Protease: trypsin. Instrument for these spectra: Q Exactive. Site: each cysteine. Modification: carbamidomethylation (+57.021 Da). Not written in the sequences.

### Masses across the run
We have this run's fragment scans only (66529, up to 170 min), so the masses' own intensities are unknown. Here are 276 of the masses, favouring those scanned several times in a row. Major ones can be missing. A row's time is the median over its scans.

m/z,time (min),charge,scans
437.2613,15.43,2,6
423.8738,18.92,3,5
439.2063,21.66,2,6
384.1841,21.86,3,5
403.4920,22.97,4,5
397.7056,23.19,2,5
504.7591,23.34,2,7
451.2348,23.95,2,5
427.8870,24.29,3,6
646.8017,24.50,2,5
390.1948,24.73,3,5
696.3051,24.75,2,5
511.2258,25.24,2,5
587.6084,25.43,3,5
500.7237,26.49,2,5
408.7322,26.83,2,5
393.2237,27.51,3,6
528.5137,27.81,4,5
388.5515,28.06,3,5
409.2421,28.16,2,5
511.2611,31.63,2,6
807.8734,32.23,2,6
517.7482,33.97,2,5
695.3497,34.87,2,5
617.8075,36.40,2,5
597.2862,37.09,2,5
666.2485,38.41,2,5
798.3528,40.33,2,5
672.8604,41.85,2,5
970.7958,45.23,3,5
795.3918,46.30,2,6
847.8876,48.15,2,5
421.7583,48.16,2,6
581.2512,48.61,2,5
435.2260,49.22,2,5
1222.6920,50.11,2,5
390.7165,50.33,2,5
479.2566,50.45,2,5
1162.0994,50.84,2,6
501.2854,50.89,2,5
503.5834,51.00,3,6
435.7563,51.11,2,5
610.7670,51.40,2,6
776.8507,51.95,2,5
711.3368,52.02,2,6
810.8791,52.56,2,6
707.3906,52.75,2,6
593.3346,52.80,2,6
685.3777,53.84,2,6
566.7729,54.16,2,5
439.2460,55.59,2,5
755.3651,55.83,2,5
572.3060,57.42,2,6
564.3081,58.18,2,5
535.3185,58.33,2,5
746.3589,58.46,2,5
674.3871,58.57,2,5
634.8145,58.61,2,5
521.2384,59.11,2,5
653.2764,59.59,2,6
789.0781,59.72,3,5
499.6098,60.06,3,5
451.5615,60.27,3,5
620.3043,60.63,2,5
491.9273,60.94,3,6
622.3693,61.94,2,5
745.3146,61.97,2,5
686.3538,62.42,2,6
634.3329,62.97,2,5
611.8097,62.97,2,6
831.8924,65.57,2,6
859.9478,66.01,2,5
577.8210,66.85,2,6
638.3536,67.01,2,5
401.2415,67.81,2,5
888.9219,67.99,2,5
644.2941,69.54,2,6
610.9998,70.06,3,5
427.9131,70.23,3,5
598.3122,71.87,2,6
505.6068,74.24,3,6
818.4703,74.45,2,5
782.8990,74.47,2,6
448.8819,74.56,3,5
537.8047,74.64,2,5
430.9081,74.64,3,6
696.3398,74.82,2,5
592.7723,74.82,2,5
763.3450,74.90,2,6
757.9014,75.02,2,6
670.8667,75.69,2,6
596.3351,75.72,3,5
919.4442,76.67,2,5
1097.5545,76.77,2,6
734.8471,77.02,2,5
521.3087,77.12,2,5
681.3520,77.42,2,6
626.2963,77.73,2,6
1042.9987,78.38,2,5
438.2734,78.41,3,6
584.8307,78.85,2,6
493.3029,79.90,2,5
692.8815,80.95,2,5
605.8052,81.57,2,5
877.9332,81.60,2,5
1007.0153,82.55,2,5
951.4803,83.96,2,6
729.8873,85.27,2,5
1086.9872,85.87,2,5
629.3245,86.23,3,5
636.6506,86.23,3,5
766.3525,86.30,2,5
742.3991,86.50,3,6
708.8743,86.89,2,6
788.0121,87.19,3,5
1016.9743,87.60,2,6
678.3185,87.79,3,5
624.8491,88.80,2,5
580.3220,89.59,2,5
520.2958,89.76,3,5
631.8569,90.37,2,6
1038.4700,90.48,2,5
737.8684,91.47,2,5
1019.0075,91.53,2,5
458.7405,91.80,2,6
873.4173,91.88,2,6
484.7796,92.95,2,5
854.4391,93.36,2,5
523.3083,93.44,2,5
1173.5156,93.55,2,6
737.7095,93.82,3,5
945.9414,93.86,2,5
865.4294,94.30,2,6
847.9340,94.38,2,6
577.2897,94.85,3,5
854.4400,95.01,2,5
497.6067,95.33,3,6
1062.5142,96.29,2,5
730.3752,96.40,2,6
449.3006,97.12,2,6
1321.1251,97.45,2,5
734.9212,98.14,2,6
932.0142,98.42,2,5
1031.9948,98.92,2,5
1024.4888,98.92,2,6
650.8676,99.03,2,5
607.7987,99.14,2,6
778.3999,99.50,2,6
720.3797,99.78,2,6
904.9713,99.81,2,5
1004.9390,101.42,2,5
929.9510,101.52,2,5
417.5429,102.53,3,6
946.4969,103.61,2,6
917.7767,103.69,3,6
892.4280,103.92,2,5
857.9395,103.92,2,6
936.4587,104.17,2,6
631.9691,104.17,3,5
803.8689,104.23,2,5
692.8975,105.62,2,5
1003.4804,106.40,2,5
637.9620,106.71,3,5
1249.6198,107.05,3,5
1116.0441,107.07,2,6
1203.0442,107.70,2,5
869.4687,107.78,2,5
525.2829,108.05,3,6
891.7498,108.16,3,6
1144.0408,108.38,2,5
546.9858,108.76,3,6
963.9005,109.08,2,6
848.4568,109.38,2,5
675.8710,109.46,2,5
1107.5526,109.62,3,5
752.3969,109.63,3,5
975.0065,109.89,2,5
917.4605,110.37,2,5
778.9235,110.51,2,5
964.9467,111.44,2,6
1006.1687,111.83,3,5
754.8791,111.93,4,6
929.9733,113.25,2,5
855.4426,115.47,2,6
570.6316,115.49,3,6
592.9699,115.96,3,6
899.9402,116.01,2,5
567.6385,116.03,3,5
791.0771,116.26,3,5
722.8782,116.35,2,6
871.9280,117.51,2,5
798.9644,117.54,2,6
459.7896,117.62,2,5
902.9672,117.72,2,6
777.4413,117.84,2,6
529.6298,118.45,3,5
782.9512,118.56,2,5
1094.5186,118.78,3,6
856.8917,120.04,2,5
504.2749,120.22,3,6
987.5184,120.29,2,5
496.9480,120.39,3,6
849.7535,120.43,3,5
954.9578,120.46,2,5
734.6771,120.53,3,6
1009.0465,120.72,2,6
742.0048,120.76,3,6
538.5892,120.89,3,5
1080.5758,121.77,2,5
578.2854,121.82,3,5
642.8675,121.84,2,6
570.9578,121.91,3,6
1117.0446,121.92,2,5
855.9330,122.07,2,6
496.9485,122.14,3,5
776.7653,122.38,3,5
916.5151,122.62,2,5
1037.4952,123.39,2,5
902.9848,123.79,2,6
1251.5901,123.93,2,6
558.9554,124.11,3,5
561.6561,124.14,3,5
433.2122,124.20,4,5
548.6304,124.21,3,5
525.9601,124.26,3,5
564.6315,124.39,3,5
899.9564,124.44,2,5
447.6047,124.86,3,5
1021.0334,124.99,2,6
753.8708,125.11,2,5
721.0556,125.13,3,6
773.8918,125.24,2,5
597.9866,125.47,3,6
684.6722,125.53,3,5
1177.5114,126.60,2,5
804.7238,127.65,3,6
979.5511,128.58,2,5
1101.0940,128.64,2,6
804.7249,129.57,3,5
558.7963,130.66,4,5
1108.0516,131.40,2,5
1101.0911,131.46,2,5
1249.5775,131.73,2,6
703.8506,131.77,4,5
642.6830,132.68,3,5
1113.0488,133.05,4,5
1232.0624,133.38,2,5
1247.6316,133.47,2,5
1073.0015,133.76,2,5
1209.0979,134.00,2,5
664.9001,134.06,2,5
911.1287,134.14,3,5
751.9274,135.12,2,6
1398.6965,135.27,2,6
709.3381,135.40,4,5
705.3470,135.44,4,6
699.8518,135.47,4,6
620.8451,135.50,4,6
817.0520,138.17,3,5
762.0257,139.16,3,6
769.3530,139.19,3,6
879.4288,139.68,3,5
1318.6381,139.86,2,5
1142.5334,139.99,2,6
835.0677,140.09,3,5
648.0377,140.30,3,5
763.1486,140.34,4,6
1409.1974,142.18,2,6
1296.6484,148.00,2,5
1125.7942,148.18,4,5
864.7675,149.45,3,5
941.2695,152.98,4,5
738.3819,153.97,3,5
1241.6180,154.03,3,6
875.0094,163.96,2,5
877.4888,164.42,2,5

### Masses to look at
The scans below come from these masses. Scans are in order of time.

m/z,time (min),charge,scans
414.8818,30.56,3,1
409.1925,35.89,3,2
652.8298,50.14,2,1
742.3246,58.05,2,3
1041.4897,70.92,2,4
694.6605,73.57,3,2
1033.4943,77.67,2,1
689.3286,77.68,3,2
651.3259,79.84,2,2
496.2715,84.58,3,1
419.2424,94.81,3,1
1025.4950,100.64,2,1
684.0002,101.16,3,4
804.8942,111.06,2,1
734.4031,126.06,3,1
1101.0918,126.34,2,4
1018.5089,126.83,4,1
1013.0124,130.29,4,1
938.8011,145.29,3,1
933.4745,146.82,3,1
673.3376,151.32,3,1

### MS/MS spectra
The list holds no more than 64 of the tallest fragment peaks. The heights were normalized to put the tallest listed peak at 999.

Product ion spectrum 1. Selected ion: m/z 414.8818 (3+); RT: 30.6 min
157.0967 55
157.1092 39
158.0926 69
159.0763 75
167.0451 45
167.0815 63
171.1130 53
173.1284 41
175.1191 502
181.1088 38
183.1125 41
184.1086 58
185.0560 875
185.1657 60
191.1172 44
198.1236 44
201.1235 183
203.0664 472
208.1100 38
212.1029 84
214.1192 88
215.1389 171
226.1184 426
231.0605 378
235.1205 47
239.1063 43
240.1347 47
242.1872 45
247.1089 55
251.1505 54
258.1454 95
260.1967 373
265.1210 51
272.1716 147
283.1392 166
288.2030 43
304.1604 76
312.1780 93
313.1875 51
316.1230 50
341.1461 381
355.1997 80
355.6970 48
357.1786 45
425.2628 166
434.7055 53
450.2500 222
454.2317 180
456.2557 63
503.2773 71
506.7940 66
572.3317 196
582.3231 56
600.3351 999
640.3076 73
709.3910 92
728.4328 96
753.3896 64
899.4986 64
Ranked matches:
  DDLGNKPQDIK	99%
Peak labels:
- y2, 260.1967
- y4, 503.2773
- y5, 600.3351
- y6, 728.4328
- y8, 899.4986
- y8²⁺, 450.2500
- y9²⁺, 506.7940
- b2, 231.0605
- b8²⁺, 434.7055
- y2-H2O, 242.1872
- y5-H2O, 582.3231
- a2, 203.0664
- internal PQD, 341.1461
- internal QDI, 357.1786
- internal PQDI, 454.2317

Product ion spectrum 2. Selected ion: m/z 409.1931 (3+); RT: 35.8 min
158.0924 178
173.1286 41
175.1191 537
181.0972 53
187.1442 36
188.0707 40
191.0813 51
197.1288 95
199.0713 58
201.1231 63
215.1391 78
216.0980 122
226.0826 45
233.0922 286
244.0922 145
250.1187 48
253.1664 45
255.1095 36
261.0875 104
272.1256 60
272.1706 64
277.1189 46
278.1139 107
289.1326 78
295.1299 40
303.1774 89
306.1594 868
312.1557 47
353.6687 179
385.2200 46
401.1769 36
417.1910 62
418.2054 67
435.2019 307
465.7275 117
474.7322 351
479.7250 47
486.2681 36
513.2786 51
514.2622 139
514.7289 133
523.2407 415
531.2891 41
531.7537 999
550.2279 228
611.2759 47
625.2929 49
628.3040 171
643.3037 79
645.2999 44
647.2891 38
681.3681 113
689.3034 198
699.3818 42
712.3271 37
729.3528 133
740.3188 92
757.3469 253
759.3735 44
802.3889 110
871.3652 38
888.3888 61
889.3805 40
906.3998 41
Ranked matches:
  YNEIRDEMR	99%
Peak labels:
- y1, 175.1191
- y2, 306.1594
- y3, 435.2019
- y4, 550.2279
- y5²⁺, 353.6687
- y7²⁺, 474.7322
- y8²⁺, 531.7537
- b2, 278.1139
- y1-NH3, 158.0924
- y2-NH3, 289.1326
- y3-H2O, 417.1910
- y5-NH3, 689.3034
- y6-NH3, 802.3889
- y7-H2O²⁺, 465.7275
- y8-NH3²⁺, 523.2407
- b2-NH3, 261.0875
- a2, 250.1187
- internal NE-CO, 216.0980
- internal NE-H2O, 226.0826
- internal NE, 244.0922
- internal IRD, 385.2200
- internal RDE, 401.1769
- internal NEIR, 513.2786
- internal EIRD, 514.2622

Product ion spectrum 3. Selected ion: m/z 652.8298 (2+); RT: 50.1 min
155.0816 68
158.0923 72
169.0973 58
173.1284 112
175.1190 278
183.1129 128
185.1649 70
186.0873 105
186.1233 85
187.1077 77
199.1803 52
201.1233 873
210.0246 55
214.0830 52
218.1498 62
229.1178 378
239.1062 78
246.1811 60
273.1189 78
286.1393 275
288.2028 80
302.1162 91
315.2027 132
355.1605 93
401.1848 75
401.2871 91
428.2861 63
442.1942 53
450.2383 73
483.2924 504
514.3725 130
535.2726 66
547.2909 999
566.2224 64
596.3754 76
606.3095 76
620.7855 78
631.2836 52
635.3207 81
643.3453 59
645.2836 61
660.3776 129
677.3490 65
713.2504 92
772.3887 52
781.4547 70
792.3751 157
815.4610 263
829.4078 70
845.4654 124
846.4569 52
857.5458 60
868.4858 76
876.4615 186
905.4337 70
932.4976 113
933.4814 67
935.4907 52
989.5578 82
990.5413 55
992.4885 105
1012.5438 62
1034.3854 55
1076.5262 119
Ranked matches:
  DLGSSGQIPGM[Oxidation]VK	99%
Peak labels:
- y2, 246.1811
- y4, 450.2383
- y5, 547.2909
- y6, 660.3776
- y9, 932.4976
- b2, 229.1178
- b3, 286.1393
- b7, 645.2836
- y5-CH4SO, 483.2924
- y6-CH4SO, 596.3754
- y6-NH3, 643.3453
- y8-CH4SO, 781.4547
- y9-CH4SO, 868.4858
- y11-CH4SO, 1012.5438
- b4-H2O, 355.1605
- b5-H2O, 442.1942
- a2, 201.1233
- internal PG, 155.0816
- internal GQ-CO, 158.0923
- internal GQ, 186.0873
- internal SGQ, 273.1189
- internal PGM[Oxidation], 302.1162
- internal PGM[Oxidation]V, 401.1848

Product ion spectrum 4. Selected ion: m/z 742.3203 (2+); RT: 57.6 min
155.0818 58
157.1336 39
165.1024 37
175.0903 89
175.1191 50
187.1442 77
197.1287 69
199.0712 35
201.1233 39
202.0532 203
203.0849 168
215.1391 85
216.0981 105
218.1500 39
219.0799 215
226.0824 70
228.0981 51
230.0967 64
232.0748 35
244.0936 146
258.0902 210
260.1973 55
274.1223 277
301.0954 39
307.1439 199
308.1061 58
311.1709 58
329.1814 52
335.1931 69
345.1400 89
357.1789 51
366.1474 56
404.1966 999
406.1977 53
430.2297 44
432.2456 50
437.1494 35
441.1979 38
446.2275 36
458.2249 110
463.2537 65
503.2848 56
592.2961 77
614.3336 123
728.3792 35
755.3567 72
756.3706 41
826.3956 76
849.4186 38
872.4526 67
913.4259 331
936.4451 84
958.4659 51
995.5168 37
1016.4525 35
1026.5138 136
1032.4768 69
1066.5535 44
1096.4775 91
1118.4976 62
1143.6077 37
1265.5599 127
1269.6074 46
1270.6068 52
Ranked matches:
  AM[Oxidation]FCETNPIPCK	99%
Peak labels:
- y2, 307.1439
- y3, 404.1966
- y5, 614.3336
- y6, 728.3792
- y8, 958.4659
- y9, 1118.4976
- y10, 1265.5599
- b2, 219.0799
- b3, 366.1474
- b2-CH4SO, 155.0818
- b9-CH4SO, 1016.4525
- internal ETN, 345.1400
- internal FCE, 437.1494

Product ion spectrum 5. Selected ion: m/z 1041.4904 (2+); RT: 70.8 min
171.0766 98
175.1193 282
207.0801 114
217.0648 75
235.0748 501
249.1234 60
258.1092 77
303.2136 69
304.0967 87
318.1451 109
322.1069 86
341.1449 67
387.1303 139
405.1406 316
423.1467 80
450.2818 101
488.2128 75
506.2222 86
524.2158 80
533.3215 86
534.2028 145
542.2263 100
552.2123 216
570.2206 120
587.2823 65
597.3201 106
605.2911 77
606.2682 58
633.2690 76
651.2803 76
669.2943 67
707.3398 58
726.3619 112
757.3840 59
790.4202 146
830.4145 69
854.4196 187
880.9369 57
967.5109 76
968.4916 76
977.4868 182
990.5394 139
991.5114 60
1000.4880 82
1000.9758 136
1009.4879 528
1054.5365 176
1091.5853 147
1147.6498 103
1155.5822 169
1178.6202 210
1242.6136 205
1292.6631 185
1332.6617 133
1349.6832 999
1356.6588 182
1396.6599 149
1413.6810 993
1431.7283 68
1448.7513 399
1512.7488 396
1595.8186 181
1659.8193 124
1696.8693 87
Ranked matches:
  M[Oxidation]SSTFVGNSTSIQEM[Oxidation]FKR	99%
Peak labels:
- y1, 175.1193
- y2, 303.2136
- y3, 450.2818
- y4, 597.3201
- y5, 726.3619
- y6, 854.4196
- y7, 967.5109
- y8, 1054.5365
- y9, 1155.5822
- y10, 1242.6136
- y11, 1356.6588
- y12, 1413.6810
- y12²⁺, 707.3398
- y13, 1512.7488
- y14, 1659.8193
- y14²⁺, 830.4145
- y15²⁺, 880.9369
- b2, 235.0748
- b3, 322.1069
- b5, 570.2206
- b6, 669.2943
- y4-CH4SO, 533.3215
- y6-CH4SO, 790.4202
- y8-CH4SO, 990.5394
- y9-CH4SO, 1091.5853
- y10-CH4SO, 1178.6202
- y11-CH4SO, 1292.6631
- y12-CH4SO, 1349.6832
- y12-NH3, 1396.6599
- y13-CH4SO, 1448.7513
- y14-CH4SO, 1595.8186
- y15-CH4SO, 1696.8693
- b2-CH4SO, 171.0766
- b2-H2O, 217.0648
- b3-CH4SO, 258.1092
- b3-H2O, 304.0967
- b4-H2O, 405.1406
- b5-CH4SO, 506.2222
- b5-H2O, 552.2123
- b6-CH4SO, 605.2911
- b6-H2O, 651.2803
- a2, 207.0801
- a5, 542.2263
- prec-CH4SO²⁺, 1009.4879
- internal TF, 249.1234

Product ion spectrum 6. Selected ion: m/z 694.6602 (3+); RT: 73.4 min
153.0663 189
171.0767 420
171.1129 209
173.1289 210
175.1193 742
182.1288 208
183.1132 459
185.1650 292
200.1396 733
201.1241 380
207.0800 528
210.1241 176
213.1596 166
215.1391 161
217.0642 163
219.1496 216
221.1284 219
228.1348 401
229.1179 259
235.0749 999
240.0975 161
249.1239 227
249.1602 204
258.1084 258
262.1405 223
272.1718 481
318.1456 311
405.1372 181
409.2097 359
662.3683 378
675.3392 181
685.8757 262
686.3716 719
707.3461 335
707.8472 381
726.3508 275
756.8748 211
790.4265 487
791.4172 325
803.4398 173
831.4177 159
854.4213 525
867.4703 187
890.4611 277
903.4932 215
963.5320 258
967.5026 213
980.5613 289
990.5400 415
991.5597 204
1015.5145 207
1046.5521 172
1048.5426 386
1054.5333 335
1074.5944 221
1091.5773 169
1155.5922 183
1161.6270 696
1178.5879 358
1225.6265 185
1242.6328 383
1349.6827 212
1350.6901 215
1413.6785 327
The same neutral mass as scan 5, in a different charge state, but 3 min later. Recurring here: scan 5's y5, y6, y7, y8, y9, y10, y12 and y12²⁺.
Ranked matches:
  M[Oxidation]SSTFVGNSTSIQEM[Oxidation]FKR	99%
Peak labels:
- y1, 175.1193
- y5, 726.3508
- y6, 854.4213
- y7, 967.5026
- y8, 1054.5333
- y9, 1155.5922
- y10, 1242.6328
- y12, 1413.6785
- y12²⁺, 707.3461
- y13²⁺, 756.8748
- b2, 235.0749
- y6-CH4SO, 790.4265
- y8-CH4SO, 990.5400
- y12-CH4SO, 1349.6827
- b2-CH4SO, 171.0767
- b2-H2O, 217.0642
- b3-CH4SO, 258.1084
- b4-H2O, 405.1372
- a2, 207.0800
- y12²⁺ iso1, 707.8472
- y12-CH4SO iso1, 1350.6901

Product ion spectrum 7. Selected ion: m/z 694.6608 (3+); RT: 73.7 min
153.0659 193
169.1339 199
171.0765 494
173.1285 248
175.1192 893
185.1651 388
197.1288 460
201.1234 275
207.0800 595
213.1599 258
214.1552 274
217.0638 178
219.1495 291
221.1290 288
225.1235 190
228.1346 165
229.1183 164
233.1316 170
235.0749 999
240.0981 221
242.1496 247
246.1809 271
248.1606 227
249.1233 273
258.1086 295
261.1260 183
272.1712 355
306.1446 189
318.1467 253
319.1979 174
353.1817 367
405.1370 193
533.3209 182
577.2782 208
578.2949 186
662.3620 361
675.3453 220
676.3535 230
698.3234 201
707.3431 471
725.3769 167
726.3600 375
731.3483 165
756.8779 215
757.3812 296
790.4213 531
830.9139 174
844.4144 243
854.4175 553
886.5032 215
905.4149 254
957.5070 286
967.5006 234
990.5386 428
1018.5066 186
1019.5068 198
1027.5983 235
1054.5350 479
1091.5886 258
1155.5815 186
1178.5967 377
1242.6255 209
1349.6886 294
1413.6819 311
Same precursor as scan 6 and at about the same time. Shared peaks include scan 6's y6, y7, y8, y9, y10, y12, y12²⁺ and y13²⁺.
Ranked matches:
  M[Oxidation]SSTFVGNSTSIQEM[Oxidation]FKR	99%
Peak labels:
- y1, 175.1192
- y5, 726.3600
- y6, 854.4175
- y7, 967.5006
- y8, 1054.5350
- y9, 1155.5815
- y9²⁺, 578.2949
- y10, 1242.6255
- y12, 1413.6819
- y12²⁺, 707.3431
- y13²⁺, 756.8779
- b2, 235.0749
- y4-CH4SO, 533.3209
- y5-CH4SO, 662.3620
- y6-CH4SO, 790.4213
- y8-CH4SO, 990.5386
- y9-CH4SO, 1091.5886
- y12-CH4SO, 1349.6886
- y12-CH4SO²⁺, 675.3453
- b2-CH4SO, 171.0765
- b2-H2O, 217.0638
- b3-CH4SO, 258.1086
- a2, 207.0800
- y13²⁺ iso1, 757.3812

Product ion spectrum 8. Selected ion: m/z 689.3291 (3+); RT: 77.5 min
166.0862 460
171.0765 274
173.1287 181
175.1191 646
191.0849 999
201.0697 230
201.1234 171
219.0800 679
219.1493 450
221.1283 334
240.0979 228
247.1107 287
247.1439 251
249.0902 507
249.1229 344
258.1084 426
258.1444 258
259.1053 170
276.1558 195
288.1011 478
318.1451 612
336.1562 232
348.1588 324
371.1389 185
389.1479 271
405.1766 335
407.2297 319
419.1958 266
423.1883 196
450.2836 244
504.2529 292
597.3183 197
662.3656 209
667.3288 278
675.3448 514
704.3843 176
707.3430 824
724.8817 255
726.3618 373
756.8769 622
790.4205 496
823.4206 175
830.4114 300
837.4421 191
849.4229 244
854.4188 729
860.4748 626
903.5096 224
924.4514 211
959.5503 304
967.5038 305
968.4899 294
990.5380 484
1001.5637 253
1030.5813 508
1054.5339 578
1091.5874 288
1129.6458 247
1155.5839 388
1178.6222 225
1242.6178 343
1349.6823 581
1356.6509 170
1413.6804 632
Against scan 6, the neutral mass is about 15.99 Da lighter. Shared peaks include that scan's y6, y7, y8, y9, y10, y12, y12²⁺ and y13²⁺. Moved by the same mass: scan 6's b2 to 219.0800.
Ranked matches:
  MSSTFVGNSTSIQEM[Oxidation]FKR	99%
Peak labels:
- y1, 175.1191
- y3, 450.2836
- y4, 597.3183
- y5, 726.3618
- y6, 854.4188
- y7, 967.5038
- y8, 1054.5339
- y9, 1155.5839
- y10, 1242.6178
- y11, 1356.6509
- y12, 1413.6804
- y12²⁺, 707.3430
- y13²⁺, 756.8769
- y14²⁺, 830.4114
- y16²⁺, 924.4514
- b2, 219.0800
- y5-CH4SO, 662.3656
- y6-CH4SO, 790.4205
- y6-NH3²⁺, 419.1958
- y7-CH4SO, 903.5096
- y8-CH4SO, 990.5380
- y9-CH4SO, 1091.5874
- y10-CH4SO, 1178.6222
- y12-CH4SO, 1349.6823
- y12-CH4SO²⁺, 675.3448
- y13-CH4SO²⁺, 724.8817
- b2-H2O, 201.0697
- b3-H2O, 288.1011
- b4-H2O, 389.1479
- a2, 191.0849
- internal SI-CO, 173.1287
- internal SI, 201.1234
- internal FV-CO, 219.1493
- internal TF-CO, 221.1283
- internal QE-H2O, 240.0979
- internal FV, 247.1439
- internal TF, 249.1229
- internal QE, 258.1084
- internal GNS, 259.1053
- internal STF-H2O, 318.1451
- internal STF, 336.1562
- internal SSTF, 423.1883

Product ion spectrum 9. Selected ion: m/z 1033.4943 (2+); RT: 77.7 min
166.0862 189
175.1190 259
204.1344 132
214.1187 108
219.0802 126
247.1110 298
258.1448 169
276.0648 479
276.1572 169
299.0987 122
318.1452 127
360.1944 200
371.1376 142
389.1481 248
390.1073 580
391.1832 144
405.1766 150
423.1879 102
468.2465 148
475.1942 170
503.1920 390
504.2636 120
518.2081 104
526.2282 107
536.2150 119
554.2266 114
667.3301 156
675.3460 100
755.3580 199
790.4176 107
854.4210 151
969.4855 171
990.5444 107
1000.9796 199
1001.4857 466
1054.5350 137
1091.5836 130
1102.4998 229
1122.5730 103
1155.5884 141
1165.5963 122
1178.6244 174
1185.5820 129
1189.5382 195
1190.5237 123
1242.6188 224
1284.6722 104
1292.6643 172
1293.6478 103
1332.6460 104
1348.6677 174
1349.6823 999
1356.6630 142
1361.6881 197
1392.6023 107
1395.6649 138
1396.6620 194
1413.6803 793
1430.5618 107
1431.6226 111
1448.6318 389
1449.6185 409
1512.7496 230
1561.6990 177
The same neutral mass as scan 8, at another charge and at about the same time. Recurring here: that scan's b2, y1, y6, y8, y9, y10, y11 and y12.
Ranked matches:
  MSSTFVGNSTSIQEM[Oxidation]FKR	99%
Peak labels:
- y1, 175.1190
- y6, 854.4210
- y8, 1054.5350
- y9, 1155.5884
- y10, 1242.6188
- y11, 1356.6630
- y12, 1413.6803
- y13, 1512.7496
- b2, 219.0802
- b5, 554.2266
- y6-CH4SO, 790.4176
- y8-CH4SO, 990.5444
- y9-CH4SO, 1091.5836
- y10-CH4SO, 1178.6244
- y11-CH4SO, 1292.6643
- y12-CH4SO, 1349.6823
- y12-H2O, 1395.6649
- y12-NH3, 1396.6620
- b4-H2O, 389.1481
- b5-H2O, 536.2150
- prec-CH4SO²⁺, 1001.4857
- internal SSTF, 423.1879

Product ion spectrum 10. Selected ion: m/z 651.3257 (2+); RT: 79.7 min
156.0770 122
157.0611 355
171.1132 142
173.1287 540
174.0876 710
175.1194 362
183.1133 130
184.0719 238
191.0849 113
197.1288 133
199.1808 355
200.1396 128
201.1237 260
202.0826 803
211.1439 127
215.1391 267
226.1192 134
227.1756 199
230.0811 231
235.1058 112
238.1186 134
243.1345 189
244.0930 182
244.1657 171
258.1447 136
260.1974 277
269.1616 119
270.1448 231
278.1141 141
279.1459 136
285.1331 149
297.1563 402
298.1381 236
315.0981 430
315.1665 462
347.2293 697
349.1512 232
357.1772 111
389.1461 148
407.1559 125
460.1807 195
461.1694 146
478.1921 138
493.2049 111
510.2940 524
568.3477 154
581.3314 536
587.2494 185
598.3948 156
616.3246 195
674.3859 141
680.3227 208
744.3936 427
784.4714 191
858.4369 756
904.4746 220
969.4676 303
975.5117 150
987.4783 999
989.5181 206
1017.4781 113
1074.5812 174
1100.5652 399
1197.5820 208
Ranked matches:
  NSLENYAYSLK	99%
Peak labels:
- y2, 260.1974
- y3, 347.2293
- y4, 510.2940
- y5, 581.3314
- y6, 744.3936
- y7, 858.4369
- y8, 987.4783
- y9, 1100.5652
- b2, 202.0826
- b3, 315.1665
- y8-H2O, 969.4676
- b2-H2O, 184.0719
- b3-H2O, 297.1563
- b3-NH3, 298.1381
- a2, 174.0876
- internal SL-CO, 173.1287
- internal SL-H2O, 183.1133
- internal SL, 201.1237
- internal LE-CO, 215.1391
- internal YA, 235.1058
- internal LE, 243.1345
- internal EN, 244.0930
- internal NY, 278.1141
- internal NYA, 349.1512
- internal LEN, 357.1772
- internal ENY-H2O, 389.1461
- internal ENY, 407.1559
- internal ENYA, 478.1921

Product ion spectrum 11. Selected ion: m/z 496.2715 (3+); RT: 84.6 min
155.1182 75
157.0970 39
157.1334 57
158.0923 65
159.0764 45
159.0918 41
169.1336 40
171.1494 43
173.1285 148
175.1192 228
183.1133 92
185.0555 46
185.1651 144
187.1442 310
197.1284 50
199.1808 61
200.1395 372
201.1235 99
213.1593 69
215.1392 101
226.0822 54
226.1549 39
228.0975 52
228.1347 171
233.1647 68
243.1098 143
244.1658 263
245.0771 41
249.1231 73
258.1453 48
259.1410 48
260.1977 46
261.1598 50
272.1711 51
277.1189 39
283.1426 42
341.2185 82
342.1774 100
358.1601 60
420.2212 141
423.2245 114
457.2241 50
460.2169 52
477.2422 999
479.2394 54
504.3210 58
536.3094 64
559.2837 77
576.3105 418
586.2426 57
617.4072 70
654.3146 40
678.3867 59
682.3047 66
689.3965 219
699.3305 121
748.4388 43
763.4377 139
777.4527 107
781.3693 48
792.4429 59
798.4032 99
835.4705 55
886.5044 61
Ranked matches:
  NQVDELVLVGGSTR	99%
Peak labels:
- y1, 175.1192
- y4, 420.2212
- y5, 477.2422
- y6, 576.3105
- y7, 689.3965
- b2, 243.1098
- b3, 342.1774
- b5, 586.2426
- b6, 699.3305
- b7, 798.4032
- y1-NH3, 158.0923
- y2-NH3, 259.1410
- y5-NH3, 460.2169
- y6-NH3, 559.2837
- b2-NH3, 226.0822
- b6-NH3, 682.3047
- b7-NH3, 781.3693
- internal VG, 157.0970
- internal LV-CO, 185.1651
- internal QV-CO, 200.1395
- internal LV, 213.1593
- internal QV, 228.1347
- internal DE, 245.0771
- internal DEL, 358.1601

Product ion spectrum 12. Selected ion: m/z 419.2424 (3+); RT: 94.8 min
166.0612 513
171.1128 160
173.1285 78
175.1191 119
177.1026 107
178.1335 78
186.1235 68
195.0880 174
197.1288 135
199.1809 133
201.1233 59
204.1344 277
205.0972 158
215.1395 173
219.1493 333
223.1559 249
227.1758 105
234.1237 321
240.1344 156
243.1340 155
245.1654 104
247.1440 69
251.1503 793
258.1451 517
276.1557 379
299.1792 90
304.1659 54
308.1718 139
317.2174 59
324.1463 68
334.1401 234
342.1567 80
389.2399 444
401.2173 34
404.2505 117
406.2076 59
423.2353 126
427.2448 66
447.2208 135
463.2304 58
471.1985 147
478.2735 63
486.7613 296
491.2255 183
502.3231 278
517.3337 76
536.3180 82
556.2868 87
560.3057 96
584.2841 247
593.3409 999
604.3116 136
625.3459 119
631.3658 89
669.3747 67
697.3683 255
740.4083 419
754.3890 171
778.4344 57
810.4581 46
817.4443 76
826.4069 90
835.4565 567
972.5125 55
Ranked matches:
  GIIHGFELLEK	99%
Peak labels:
- y2, 276.1557
- y3, 389.2399
- y4, 502.3231
- y5, 631.3658
- y6, 778.4344
- y7, 835.4565
- y8, 972.5125
- y8²⁺, 486.7613
- b2, 171.1128
- b5, 478.2735
- b6, 625.3459
- b7, 754.3890
- y2-H2O, 258.1451
- y7-H2O, 817.4443
- internal IHG, 308.1718
- internal GFE, 334.1401
- internal HGF, 342.1567
- internal GFEL, 447.2208
- internal HGFE, 471.1985

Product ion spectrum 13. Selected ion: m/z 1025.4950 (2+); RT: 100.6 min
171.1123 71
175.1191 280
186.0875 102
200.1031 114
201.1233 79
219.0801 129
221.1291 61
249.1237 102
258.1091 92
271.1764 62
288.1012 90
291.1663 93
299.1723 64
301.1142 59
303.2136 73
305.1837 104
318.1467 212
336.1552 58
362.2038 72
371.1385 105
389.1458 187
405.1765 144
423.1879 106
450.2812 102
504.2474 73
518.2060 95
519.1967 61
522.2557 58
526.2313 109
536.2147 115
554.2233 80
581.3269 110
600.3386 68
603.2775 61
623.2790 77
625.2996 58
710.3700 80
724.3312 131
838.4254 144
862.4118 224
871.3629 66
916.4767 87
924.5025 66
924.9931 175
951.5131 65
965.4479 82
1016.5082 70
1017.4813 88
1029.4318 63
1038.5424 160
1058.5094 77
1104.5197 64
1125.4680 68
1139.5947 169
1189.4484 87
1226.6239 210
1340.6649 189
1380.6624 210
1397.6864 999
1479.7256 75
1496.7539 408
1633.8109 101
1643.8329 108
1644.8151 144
Against scan 8, this peptide measures about 15.99 Da lighter. The peaks in common include scan 8's b2, y1 and y3. Moved by the same mass: that scan's y4 to 581.3269, y5 to 710.3700, y6 to 838.4254, y7 to 951.5131, y8 to 1038.5424.
Ranked matches:
  MSSTFVGNSTSIQEMFKR	99%
Peak labels:
- y1, 175.1191
- y2, 303.2136
- y3, 450.2812
- y4, 581.3269
- y5, 710.3700
- y6, 838.4254
- y7, 951.5131
- y8, 1038.5424
- y9, 1139.5947
- y10, 1226.6239
- y11, 1340.6649
- y12, 1397.6864
- y13, 1496.7539
- y14, 1643.8329
- b2, 219.0801
- b5, 554.2233
- y12-NH3, 1380.6624
- y13-NH3, 1479.7256
- b3-H2O, 288.1012
- b4-H2O, 389.1458
- b5-H2O, 536.2147
- a5, 526.2313
- internal SI, 201.1233
- internal TF-CO, 221.1291
- internal TF, 249.1237
- internal QE, 258.1091
- internal STF-H2O, 318.1467
- internal STF, 336.1552
- internal SSTF, 423.1879

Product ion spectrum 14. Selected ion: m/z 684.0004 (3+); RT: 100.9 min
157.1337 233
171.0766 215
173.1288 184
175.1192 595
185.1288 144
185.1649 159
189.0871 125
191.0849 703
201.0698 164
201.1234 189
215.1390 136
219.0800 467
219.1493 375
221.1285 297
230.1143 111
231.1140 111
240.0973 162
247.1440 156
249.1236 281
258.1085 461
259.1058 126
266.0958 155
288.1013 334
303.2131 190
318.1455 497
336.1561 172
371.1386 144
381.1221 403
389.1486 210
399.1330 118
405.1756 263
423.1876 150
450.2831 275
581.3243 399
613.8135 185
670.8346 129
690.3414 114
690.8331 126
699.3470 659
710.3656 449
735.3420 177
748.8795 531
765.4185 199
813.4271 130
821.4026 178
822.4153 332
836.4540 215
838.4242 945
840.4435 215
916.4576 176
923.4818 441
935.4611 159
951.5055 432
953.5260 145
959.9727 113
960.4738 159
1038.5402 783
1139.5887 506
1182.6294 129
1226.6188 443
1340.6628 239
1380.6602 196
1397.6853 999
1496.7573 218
Same neutral mass as scan 13, in a different charge state and at about the same time. Shared peaks include scan 13's y6, y7, y8, y9, y10, y11, y12 and y13.
Ranked matches:
  MSSTFVGNSTSIQEMFKR	99%
Peak labels:
- y1, 175.1192
- y2, 303.2131
- y3, 450.2831
- y4, 581.3243
- y5, 710.3656
- y6, 838.4242
- y7, 951.5055
- y8, 1038.5402
- y9, 1139.5887
- y10, 1226.6188
- y10²⁺, 613.8135
- y11, 1340.6628
- y11²⁺, 670.8346
- y12, 1397.6853
- y12²⁺, 699.3470
- y13, 1496.7573
- y13²⁺, 748.8795
- y14²⁺, 822.4153
- y16²⁺, 916.4576
- y17²⁺, 959.9727
- b2, 219.0800
- y6-NH3, 821.4026
- y12-NH3, 1380.6602
- y12-H2O²⁺, 690.3414
- y12-NH3²⁺, 690.8331
- b2-H2O, 201.0698
- b3-H2O, 288.1013
- b4-H2O, 389.1486
- a2, 191.0849
- internal ST-H2O, 171.0766
- internal SI-CO, 173.1288
- internal ST, 189.0871
- internal SI, 201.1234
- internal FV-CO, 219.1493
- internal TF-CO, 221.1285
- internal QE-CO, 230.1143
- internal TF-H2O, 231.1140
- internal QE-H2O, 240.0973
- internal FV, 247.1440
- internal TF, 249.1236
- internal QE, 258.1085
- internal GNS, 259.1058
- internal STF-H2O, 318.1455
- internal STF, 336.1561
- internal SSTF, 423.1876
- y17²⁺ iso1, 960.4738

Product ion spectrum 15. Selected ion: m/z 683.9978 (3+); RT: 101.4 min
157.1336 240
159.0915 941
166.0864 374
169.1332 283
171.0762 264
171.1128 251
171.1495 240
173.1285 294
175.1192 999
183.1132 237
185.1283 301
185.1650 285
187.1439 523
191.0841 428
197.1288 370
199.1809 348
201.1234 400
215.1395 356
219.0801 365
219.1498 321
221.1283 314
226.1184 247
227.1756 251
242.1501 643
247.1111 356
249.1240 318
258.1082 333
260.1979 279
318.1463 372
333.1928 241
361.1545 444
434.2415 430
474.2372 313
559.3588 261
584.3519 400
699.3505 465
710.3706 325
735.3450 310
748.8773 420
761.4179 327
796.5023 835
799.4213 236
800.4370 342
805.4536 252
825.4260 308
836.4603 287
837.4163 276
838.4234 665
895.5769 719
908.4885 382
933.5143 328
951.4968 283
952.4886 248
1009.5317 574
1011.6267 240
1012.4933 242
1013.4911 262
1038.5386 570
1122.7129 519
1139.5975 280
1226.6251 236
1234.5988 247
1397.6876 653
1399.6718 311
The same neutral mass as scan 13, at another charge. Recurring here: scan 13's y1, y5, y6, y7, y8, y9, y10 and y12.
Ranked matches:
  MSSTFVGNSTSIQEMFKR	99%
Peak labels:
- y1, 175.1192
- y5, 710.3706
- y6, 838.4234
- y7, 951.4968
- y8, 1038.5386
- y9, 1139.5975
- y10, 1226.6251
- y12, 1397.6876
- y12²⁺, 699.3505
- y13²⁺, 748.8773
- b2, 219.0801
- y7-H2O, 933.5143
- a2, 191.0841

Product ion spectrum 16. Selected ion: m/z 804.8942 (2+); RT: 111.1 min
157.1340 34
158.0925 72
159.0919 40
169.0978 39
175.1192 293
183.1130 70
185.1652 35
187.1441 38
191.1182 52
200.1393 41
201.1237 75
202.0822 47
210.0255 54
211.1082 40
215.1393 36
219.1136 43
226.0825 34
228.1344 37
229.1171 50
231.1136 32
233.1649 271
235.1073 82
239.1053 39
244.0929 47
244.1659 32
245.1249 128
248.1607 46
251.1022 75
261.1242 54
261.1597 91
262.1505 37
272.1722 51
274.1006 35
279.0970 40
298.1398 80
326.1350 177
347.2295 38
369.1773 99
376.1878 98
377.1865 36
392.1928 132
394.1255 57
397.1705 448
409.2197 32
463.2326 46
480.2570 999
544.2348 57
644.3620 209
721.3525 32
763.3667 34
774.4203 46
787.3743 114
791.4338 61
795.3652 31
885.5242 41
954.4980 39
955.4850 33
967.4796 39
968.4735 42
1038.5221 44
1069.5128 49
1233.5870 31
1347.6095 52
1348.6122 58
Ranked matches: no confident match

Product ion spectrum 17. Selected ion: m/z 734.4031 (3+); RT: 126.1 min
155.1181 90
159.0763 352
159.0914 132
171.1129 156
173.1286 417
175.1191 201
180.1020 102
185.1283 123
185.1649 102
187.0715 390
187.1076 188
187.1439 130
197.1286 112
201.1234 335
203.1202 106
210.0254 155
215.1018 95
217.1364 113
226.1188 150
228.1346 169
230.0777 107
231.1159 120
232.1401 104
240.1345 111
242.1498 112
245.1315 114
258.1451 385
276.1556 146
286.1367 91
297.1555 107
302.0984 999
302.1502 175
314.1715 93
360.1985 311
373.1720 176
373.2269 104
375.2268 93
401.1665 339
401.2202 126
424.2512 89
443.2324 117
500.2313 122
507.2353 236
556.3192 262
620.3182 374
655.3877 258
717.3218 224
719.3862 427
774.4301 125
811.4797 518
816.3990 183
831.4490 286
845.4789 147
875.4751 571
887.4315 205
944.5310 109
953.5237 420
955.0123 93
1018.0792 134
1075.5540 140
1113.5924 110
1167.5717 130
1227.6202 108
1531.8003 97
Ranked matches:
  TVGIALNLESDNVGVVLM[Oxidation]GAGR	90%
Peak labels:
- y1, 175.1191
- y2, 232.1401
- y4, 360.1985
- y5, 507.2353
- y6, 620.3182
- y7, 719.3862
- y9, 875.4751
- b2, 201.1234
- b3, 258.1451
- b12, 1227.6202
- y5-CH4SO, 443.2324
- y6-CH4SO, 556.3192
- y6-NH3²⁺, 302.1502
- y7-CH4SO, 655.3877
- y8-NH3²⁺, 401.2202
- y9-CH4SO, 811.4797
- b3-H2O, 240.1345
- b5-H2O, 424.2512
- a2, 173.1286
- internal GIA, 242.1498

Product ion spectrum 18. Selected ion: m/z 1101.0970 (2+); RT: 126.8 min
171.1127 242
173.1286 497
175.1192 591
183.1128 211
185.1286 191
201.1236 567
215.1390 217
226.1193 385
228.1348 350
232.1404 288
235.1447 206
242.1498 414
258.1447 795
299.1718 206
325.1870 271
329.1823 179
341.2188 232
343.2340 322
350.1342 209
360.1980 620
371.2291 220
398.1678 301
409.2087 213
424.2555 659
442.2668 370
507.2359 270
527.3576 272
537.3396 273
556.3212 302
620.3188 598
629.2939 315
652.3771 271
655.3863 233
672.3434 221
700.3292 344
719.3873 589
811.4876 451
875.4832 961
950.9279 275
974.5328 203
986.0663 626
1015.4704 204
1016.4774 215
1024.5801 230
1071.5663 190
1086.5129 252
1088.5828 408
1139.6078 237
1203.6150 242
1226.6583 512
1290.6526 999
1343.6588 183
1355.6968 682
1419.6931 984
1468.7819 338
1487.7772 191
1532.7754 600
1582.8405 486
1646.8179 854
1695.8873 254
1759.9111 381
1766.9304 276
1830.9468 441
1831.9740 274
The same neutral mass as scan 17, at another charge. Shared peaks include that scan's b3, y1, y2, y4, y5, y6, y7 and y9.
Ranked matches:
  TVGIALNLESDNVGVVLM[Oxidation]GAGR	99%
Peak labels:
- y1, 175.1192
- y2, 232.1404
- y4, 360.1980
- y5, 507.2359
- y6, 620.3188
- y7, 719.3873
- y9, 875.4832
- y11, 1088.5828
- y12, 1203.6150
- y13, 1290.6526
- y14, 1419.6931
- y15, 1532.7754
- y16, 1646.8179
- y17, 1759.9111
- y18, 1830.9468
- b2, 201.1236
- b3, 258.1447
- b4, 371.2291
- b5, 442.2668
- y6-CH4SO, 556.3212
- y7-CH4SO, 655.3863
- y11-NH3, 1071.5663
- y14-CH4SO, 1355.6968
- y15-CH4SO, 1468.7819
- y18-CH4SO, 1766.9304
- b2-H2O, 183.1128
- b5-H2O, 424.2555
- b6-H2O, 537.3396
- a2, 173.1286
- a4, 343.2340
- internal GI, 171.1127
- internal IA, 185.1286
- internal LN, 228.1348
- internal GIA, 242.1498
- internal ALN, 299.1718
- internal LNL, 341.2188

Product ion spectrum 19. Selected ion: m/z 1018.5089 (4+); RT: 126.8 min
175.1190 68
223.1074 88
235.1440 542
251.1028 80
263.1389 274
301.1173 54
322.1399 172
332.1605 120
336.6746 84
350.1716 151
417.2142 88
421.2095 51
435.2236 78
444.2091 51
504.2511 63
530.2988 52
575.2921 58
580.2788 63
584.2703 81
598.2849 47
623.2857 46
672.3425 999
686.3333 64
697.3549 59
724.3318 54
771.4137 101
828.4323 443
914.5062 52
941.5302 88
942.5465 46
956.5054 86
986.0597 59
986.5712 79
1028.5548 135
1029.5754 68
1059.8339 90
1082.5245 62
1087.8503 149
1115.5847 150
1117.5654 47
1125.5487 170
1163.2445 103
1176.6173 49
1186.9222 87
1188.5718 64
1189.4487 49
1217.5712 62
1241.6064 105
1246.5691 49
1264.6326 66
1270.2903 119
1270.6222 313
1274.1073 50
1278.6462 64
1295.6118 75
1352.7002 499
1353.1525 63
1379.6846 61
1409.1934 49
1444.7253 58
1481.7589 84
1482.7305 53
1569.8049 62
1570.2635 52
Ranked matches:
  YVSYALLSGDSSVLEDRCLNGLKETYSSLGVPASGNAR with a sodium ion in place of a proton (+21.982 Da); the site is not settled	40%
Peak labels:
- y1, 175.1190
- y4, 417.2142
- y5, 504.2511
- y6, 575.2921
- y7, 672.3425
- y7²⁺, 336.6746
- y8, 771.4137
- y9, 828.4323
- y10, 941.5302
- y11, 1028.5548
- y12, 1115.5847
- y13, 1278.6462
- y14, 1379.6846
- y31³⁺, 1087.8503
- y32³⁺, 1125.5487
- y33³⁺, 1163.2445
- y34³⁺, 1186.9222
- y36³⁺, 1270.2903
- b2, 263.1389
- b3, 350.1716
- b5, 584.2703
- b6, 697.3549
- y28-H2O²⁺, 1481.7589
- b3-H2O, 332.1605
- a2, 235.1440
- internal SY-CO, 223.1074
- internal SY, 251.1028
- internal SYA, 322.1399
- internal VSYA, 421.2095
- internal SYAL, 435.2236
- y36³⁺ iso1, 1270.6222

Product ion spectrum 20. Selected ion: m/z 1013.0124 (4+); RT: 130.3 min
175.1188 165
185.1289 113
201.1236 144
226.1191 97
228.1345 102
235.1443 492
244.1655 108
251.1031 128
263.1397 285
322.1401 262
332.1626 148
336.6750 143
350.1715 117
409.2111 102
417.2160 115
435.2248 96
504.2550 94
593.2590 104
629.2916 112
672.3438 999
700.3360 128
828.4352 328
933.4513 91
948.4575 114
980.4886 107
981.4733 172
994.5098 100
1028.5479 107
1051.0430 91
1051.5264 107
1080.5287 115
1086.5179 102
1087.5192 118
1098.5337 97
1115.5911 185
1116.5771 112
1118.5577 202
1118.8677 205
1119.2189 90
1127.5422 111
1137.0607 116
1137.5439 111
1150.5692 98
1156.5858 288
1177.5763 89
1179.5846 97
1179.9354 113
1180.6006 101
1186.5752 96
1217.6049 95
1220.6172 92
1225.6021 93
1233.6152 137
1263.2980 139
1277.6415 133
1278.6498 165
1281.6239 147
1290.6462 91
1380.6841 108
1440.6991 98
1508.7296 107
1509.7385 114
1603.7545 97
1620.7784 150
Ranked matches:
  YVSYALLSGDSSVLEDRCLNGLKETYSSLGVPASGNAR	90%
Peak labels:
- y1, 175.1188
- y4, 417.2160
- y5, 504.2550
- y7, 672.3438
- y7²⁺, 336.6750
- y9, 828.4352
- y11, 1028.5479
- y12, 1115.5911
- y13, 1278.6498
- y15, 1508.7296
- y30³⁺, 1051.5264
- y31³⁺, 1080.5287
- y34³⁺, 1179.5846
- b2, 263.1397
- b3, 350.1715
- b21²⁺, 1150.5692
- b3-H2O, 332.1626
- a2, 235.1443
- internal AL, 185.1289
- internal LS, 201.1236
- internal LN, 228.1345
- internal SY, 251.1031
- internal SYA, 322.1401
- internal SYAL, 435.2248
- y15 iso1, 1509.7385

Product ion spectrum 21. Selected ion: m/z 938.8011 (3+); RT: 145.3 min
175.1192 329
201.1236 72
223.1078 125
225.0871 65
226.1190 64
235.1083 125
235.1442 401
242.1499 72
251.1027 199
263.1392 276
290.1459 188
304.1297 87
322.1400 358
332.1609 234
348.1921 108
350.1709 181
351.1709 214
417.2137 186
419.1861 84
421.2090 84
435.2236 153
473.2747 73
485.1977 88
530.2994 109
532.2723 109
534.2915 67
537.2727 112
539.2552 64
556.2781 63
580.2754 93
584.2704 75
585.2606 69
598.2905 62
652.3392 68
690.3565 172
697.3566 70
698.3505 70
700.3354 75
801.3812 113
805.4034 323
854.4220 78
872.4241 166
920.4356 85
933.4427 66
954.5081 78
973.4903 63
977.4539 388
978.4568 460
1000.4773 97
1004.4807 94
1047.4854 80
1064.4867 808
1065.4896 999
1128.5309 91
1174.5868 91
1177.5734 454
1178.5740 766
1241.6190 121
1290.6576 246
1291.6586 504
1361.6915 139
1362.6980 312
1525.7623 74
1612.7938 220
Ranked matches:
  ESGLGESVISDGLETVLQQATYSVGM[Oxidation]K	90%
Peak labels:
- y3, 351.1709
- y5, 537.2727
- y6, 700.3354
- y7, 801.3812
- y9, 1000.4773
- y10, 1128.5309
- y11, 1241.6190
- b9, 872.4241
- y5-CH4SO, 473.2747
- y22-NH3²⁺, 1177.5734
- y25-H2O²⁺, 1290.6576
- b9-H2O, 854.4220
Likely also present: YVSYALLSGDSSVLEDR (2+, m/z 937.47): y1 175.1192, b2 263.1392, y2 290.1459, b3 350.1709, y3 419.1861, y4 532.2723, b5 584.2704, b6 697.3566, y7 805.4034, y8 920.4356, y9 977.4539, y10 1064.4867, y13 1361.6915

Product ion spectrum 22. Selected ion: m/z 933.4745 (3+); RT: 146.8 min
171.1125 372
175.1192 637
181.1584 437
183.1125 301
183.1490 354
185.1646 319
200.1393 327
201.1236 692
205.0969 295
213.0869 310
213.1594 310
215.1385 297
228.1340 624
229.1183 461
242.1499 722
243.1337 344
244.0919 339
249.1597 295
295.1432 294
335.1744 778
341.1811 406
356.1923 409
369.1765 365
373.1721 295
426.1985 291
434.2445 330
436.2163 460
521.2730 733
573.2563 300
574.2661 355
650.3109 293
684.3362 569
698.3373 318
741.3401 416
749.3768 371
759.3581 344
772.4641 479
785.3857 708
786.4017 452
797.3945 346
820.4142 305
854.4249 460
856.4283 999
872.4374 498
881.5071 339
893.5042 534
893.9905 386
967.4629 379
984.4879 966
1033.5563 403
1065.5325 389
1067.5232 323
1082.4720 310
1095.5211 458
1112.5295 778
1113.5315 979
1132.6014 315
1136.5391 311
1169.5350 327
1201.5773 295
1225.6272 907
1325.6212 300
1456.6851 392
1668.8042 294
Relative to scan 21, this peptide measures about 15.98 Da lighter. Shared peaks include that scan's b9. Moved by the same mass: scan 21's y7 to 785.3857, y9 to 984.4879, y10 to 1112.5295, y11 to 1225.6272.
Ranked matches:
  ESGLGESVISDGLETVLQQATYSVGMK	90%
Peak labels:
- y3, 335.1744
- y4, 434.2445
- y5, 521.2730
- y6, 684.3362
- y7, 785.3857
- y8, 856.4283
- y9, 984.4879
- y10, 1112.5295
- y11, 1225.6272
- b6, 573.2563
- b8, 759.3581
- b9, 872.4374
- y9-NH3, 967.4629
- y10-NH3, 1095.5211
- b4-H2O, 369.1765
- b5-H2O, 426.1985
- b8-H2O, 741.3401
- b9-H2O, 854.4249
- b15-H2O, 1456.6851
- b17-H2O, 1668.8042
- internal GLG, 228.1340
- internal GESV, 373.1721
- y10 iso1, 1113.5315

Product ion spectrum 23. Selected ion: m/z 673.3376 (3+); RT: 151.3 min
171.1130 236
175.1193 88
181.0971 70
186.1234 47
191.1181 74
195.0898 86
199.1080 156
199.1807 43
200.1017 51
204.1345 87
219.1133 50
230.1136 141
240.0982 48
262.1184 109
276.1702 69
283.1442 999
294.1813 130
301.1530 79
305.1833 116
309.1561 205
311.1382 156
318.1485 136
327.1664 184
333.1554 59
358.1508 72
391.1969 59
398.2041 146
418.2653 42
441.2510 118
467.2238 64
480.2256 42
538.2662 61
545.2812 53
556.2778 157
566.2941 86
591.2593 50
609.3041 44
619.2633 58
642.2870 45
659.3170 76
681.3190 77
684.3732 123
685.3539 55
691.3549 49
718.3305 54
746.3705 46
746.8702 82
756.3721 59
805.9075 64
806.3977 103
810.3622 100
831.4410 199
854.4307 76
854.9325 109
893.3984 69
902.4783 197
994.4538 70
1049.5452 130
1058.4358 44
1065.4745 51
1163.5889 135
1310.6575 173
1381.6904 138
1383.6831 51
Ranked matches:
  YFPTQAFNFAFKDFFK	99%
Peak labels:
- y2, 294.1813
- y3, 441.2510
- y4, 556.2778
- y5, 684.3732
- y6, 831.4410
- y7, 902.4783
- y8, 1049.5452
- y9, 1163.5889
- y10, 1310.6575
- y11, 1381.6904
- y11²⁺, 691.3549
- y13²⁺, 805.9075
- y14²⁺, 854.4307
- b2, 311.1382
- y2-H2O, 276.1702
- y4-H2O, 538.2662
- y12-H2O²⁺, 746.3705
- y12-NH3²⁺, 746.8702
- a2, 283.1442
- internal PT-CO, 171.1130
- internal PT-H2O, 181.0971
- internal AF-CO, 191.1181
- internal PT, 199.1080
- internal QA, 200.1017
- internal AF, 219.1133
- internal TQ, 230.1136
- internal FN, 262.1184
- internal TQA, 301.1530
- internal PTQ-H2O, 309.1561
- internal PTQ, 327.1664
- internal AFN, 333.1554
- internal FKD, 391.1969
- internal PTQA, 398.2041
- internal AFNF, 480.2256
- internal PTQAFN, 659.3170
- y14²⁺ iso1, 854.9325

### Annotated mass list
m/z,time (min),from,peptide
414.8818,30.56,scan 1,DDLGNKPQDIK
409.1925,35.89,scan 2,YNEIRDEMR
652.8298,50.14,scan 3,DLGSSGQIPGM[Oxidation]VK
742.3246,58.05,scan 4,AM[Oxidation]FCETNPIPCK
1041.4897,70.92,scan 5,M[Oxidation]SSTFVGNSTSIQEM[Oxidation]FKR
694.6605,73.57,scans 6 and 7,M[Oxidation]SSTFVGNSTSIQEM[Oxidation]FKR
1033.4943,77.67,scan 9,MSSTFVGNSTSIQEM[Oxidation]FKR
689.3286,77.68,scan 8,MSSTFVGNSTSIQEM[Oxidation]FKR
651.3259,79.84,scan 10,NSLENYAYSLK
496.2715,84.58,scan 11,NQVDELVLVGGSTR
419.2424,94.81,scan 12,GIIHGFELLEK
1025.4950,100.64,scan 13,MSSTFVGNSTSIQEMFKR
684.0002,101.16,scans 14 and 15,MSSTFVGNSTSIQEMFKR
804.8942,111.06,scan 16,unassigned
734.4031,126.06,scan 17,TVGIALNLESDNVGVVLM[Oxidation]GAGR
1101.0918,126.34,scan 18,TVGIALNLESDNVGVVLM[Oxidation]GAGR
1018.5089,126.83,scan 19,YVSYALLSGDSSVLEDRCLNGLKETYSSLGVPASGNAR with a sodium ion in place of a proton (+21.982 Da) (unlocalised) (only a guess)
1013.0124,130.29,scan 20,YVSYALLSGDSSVLEDRCLNGLKETYSSLGVPASGNAR
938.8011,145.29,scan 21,ESGLGESVISDGLETVLQQATYSVGM[Oxidation]K
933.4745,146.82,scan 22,ESGLGESVISDGLETVLQQATYSVGMK
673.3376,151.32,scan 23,YFPTQAFNFAFKDFFK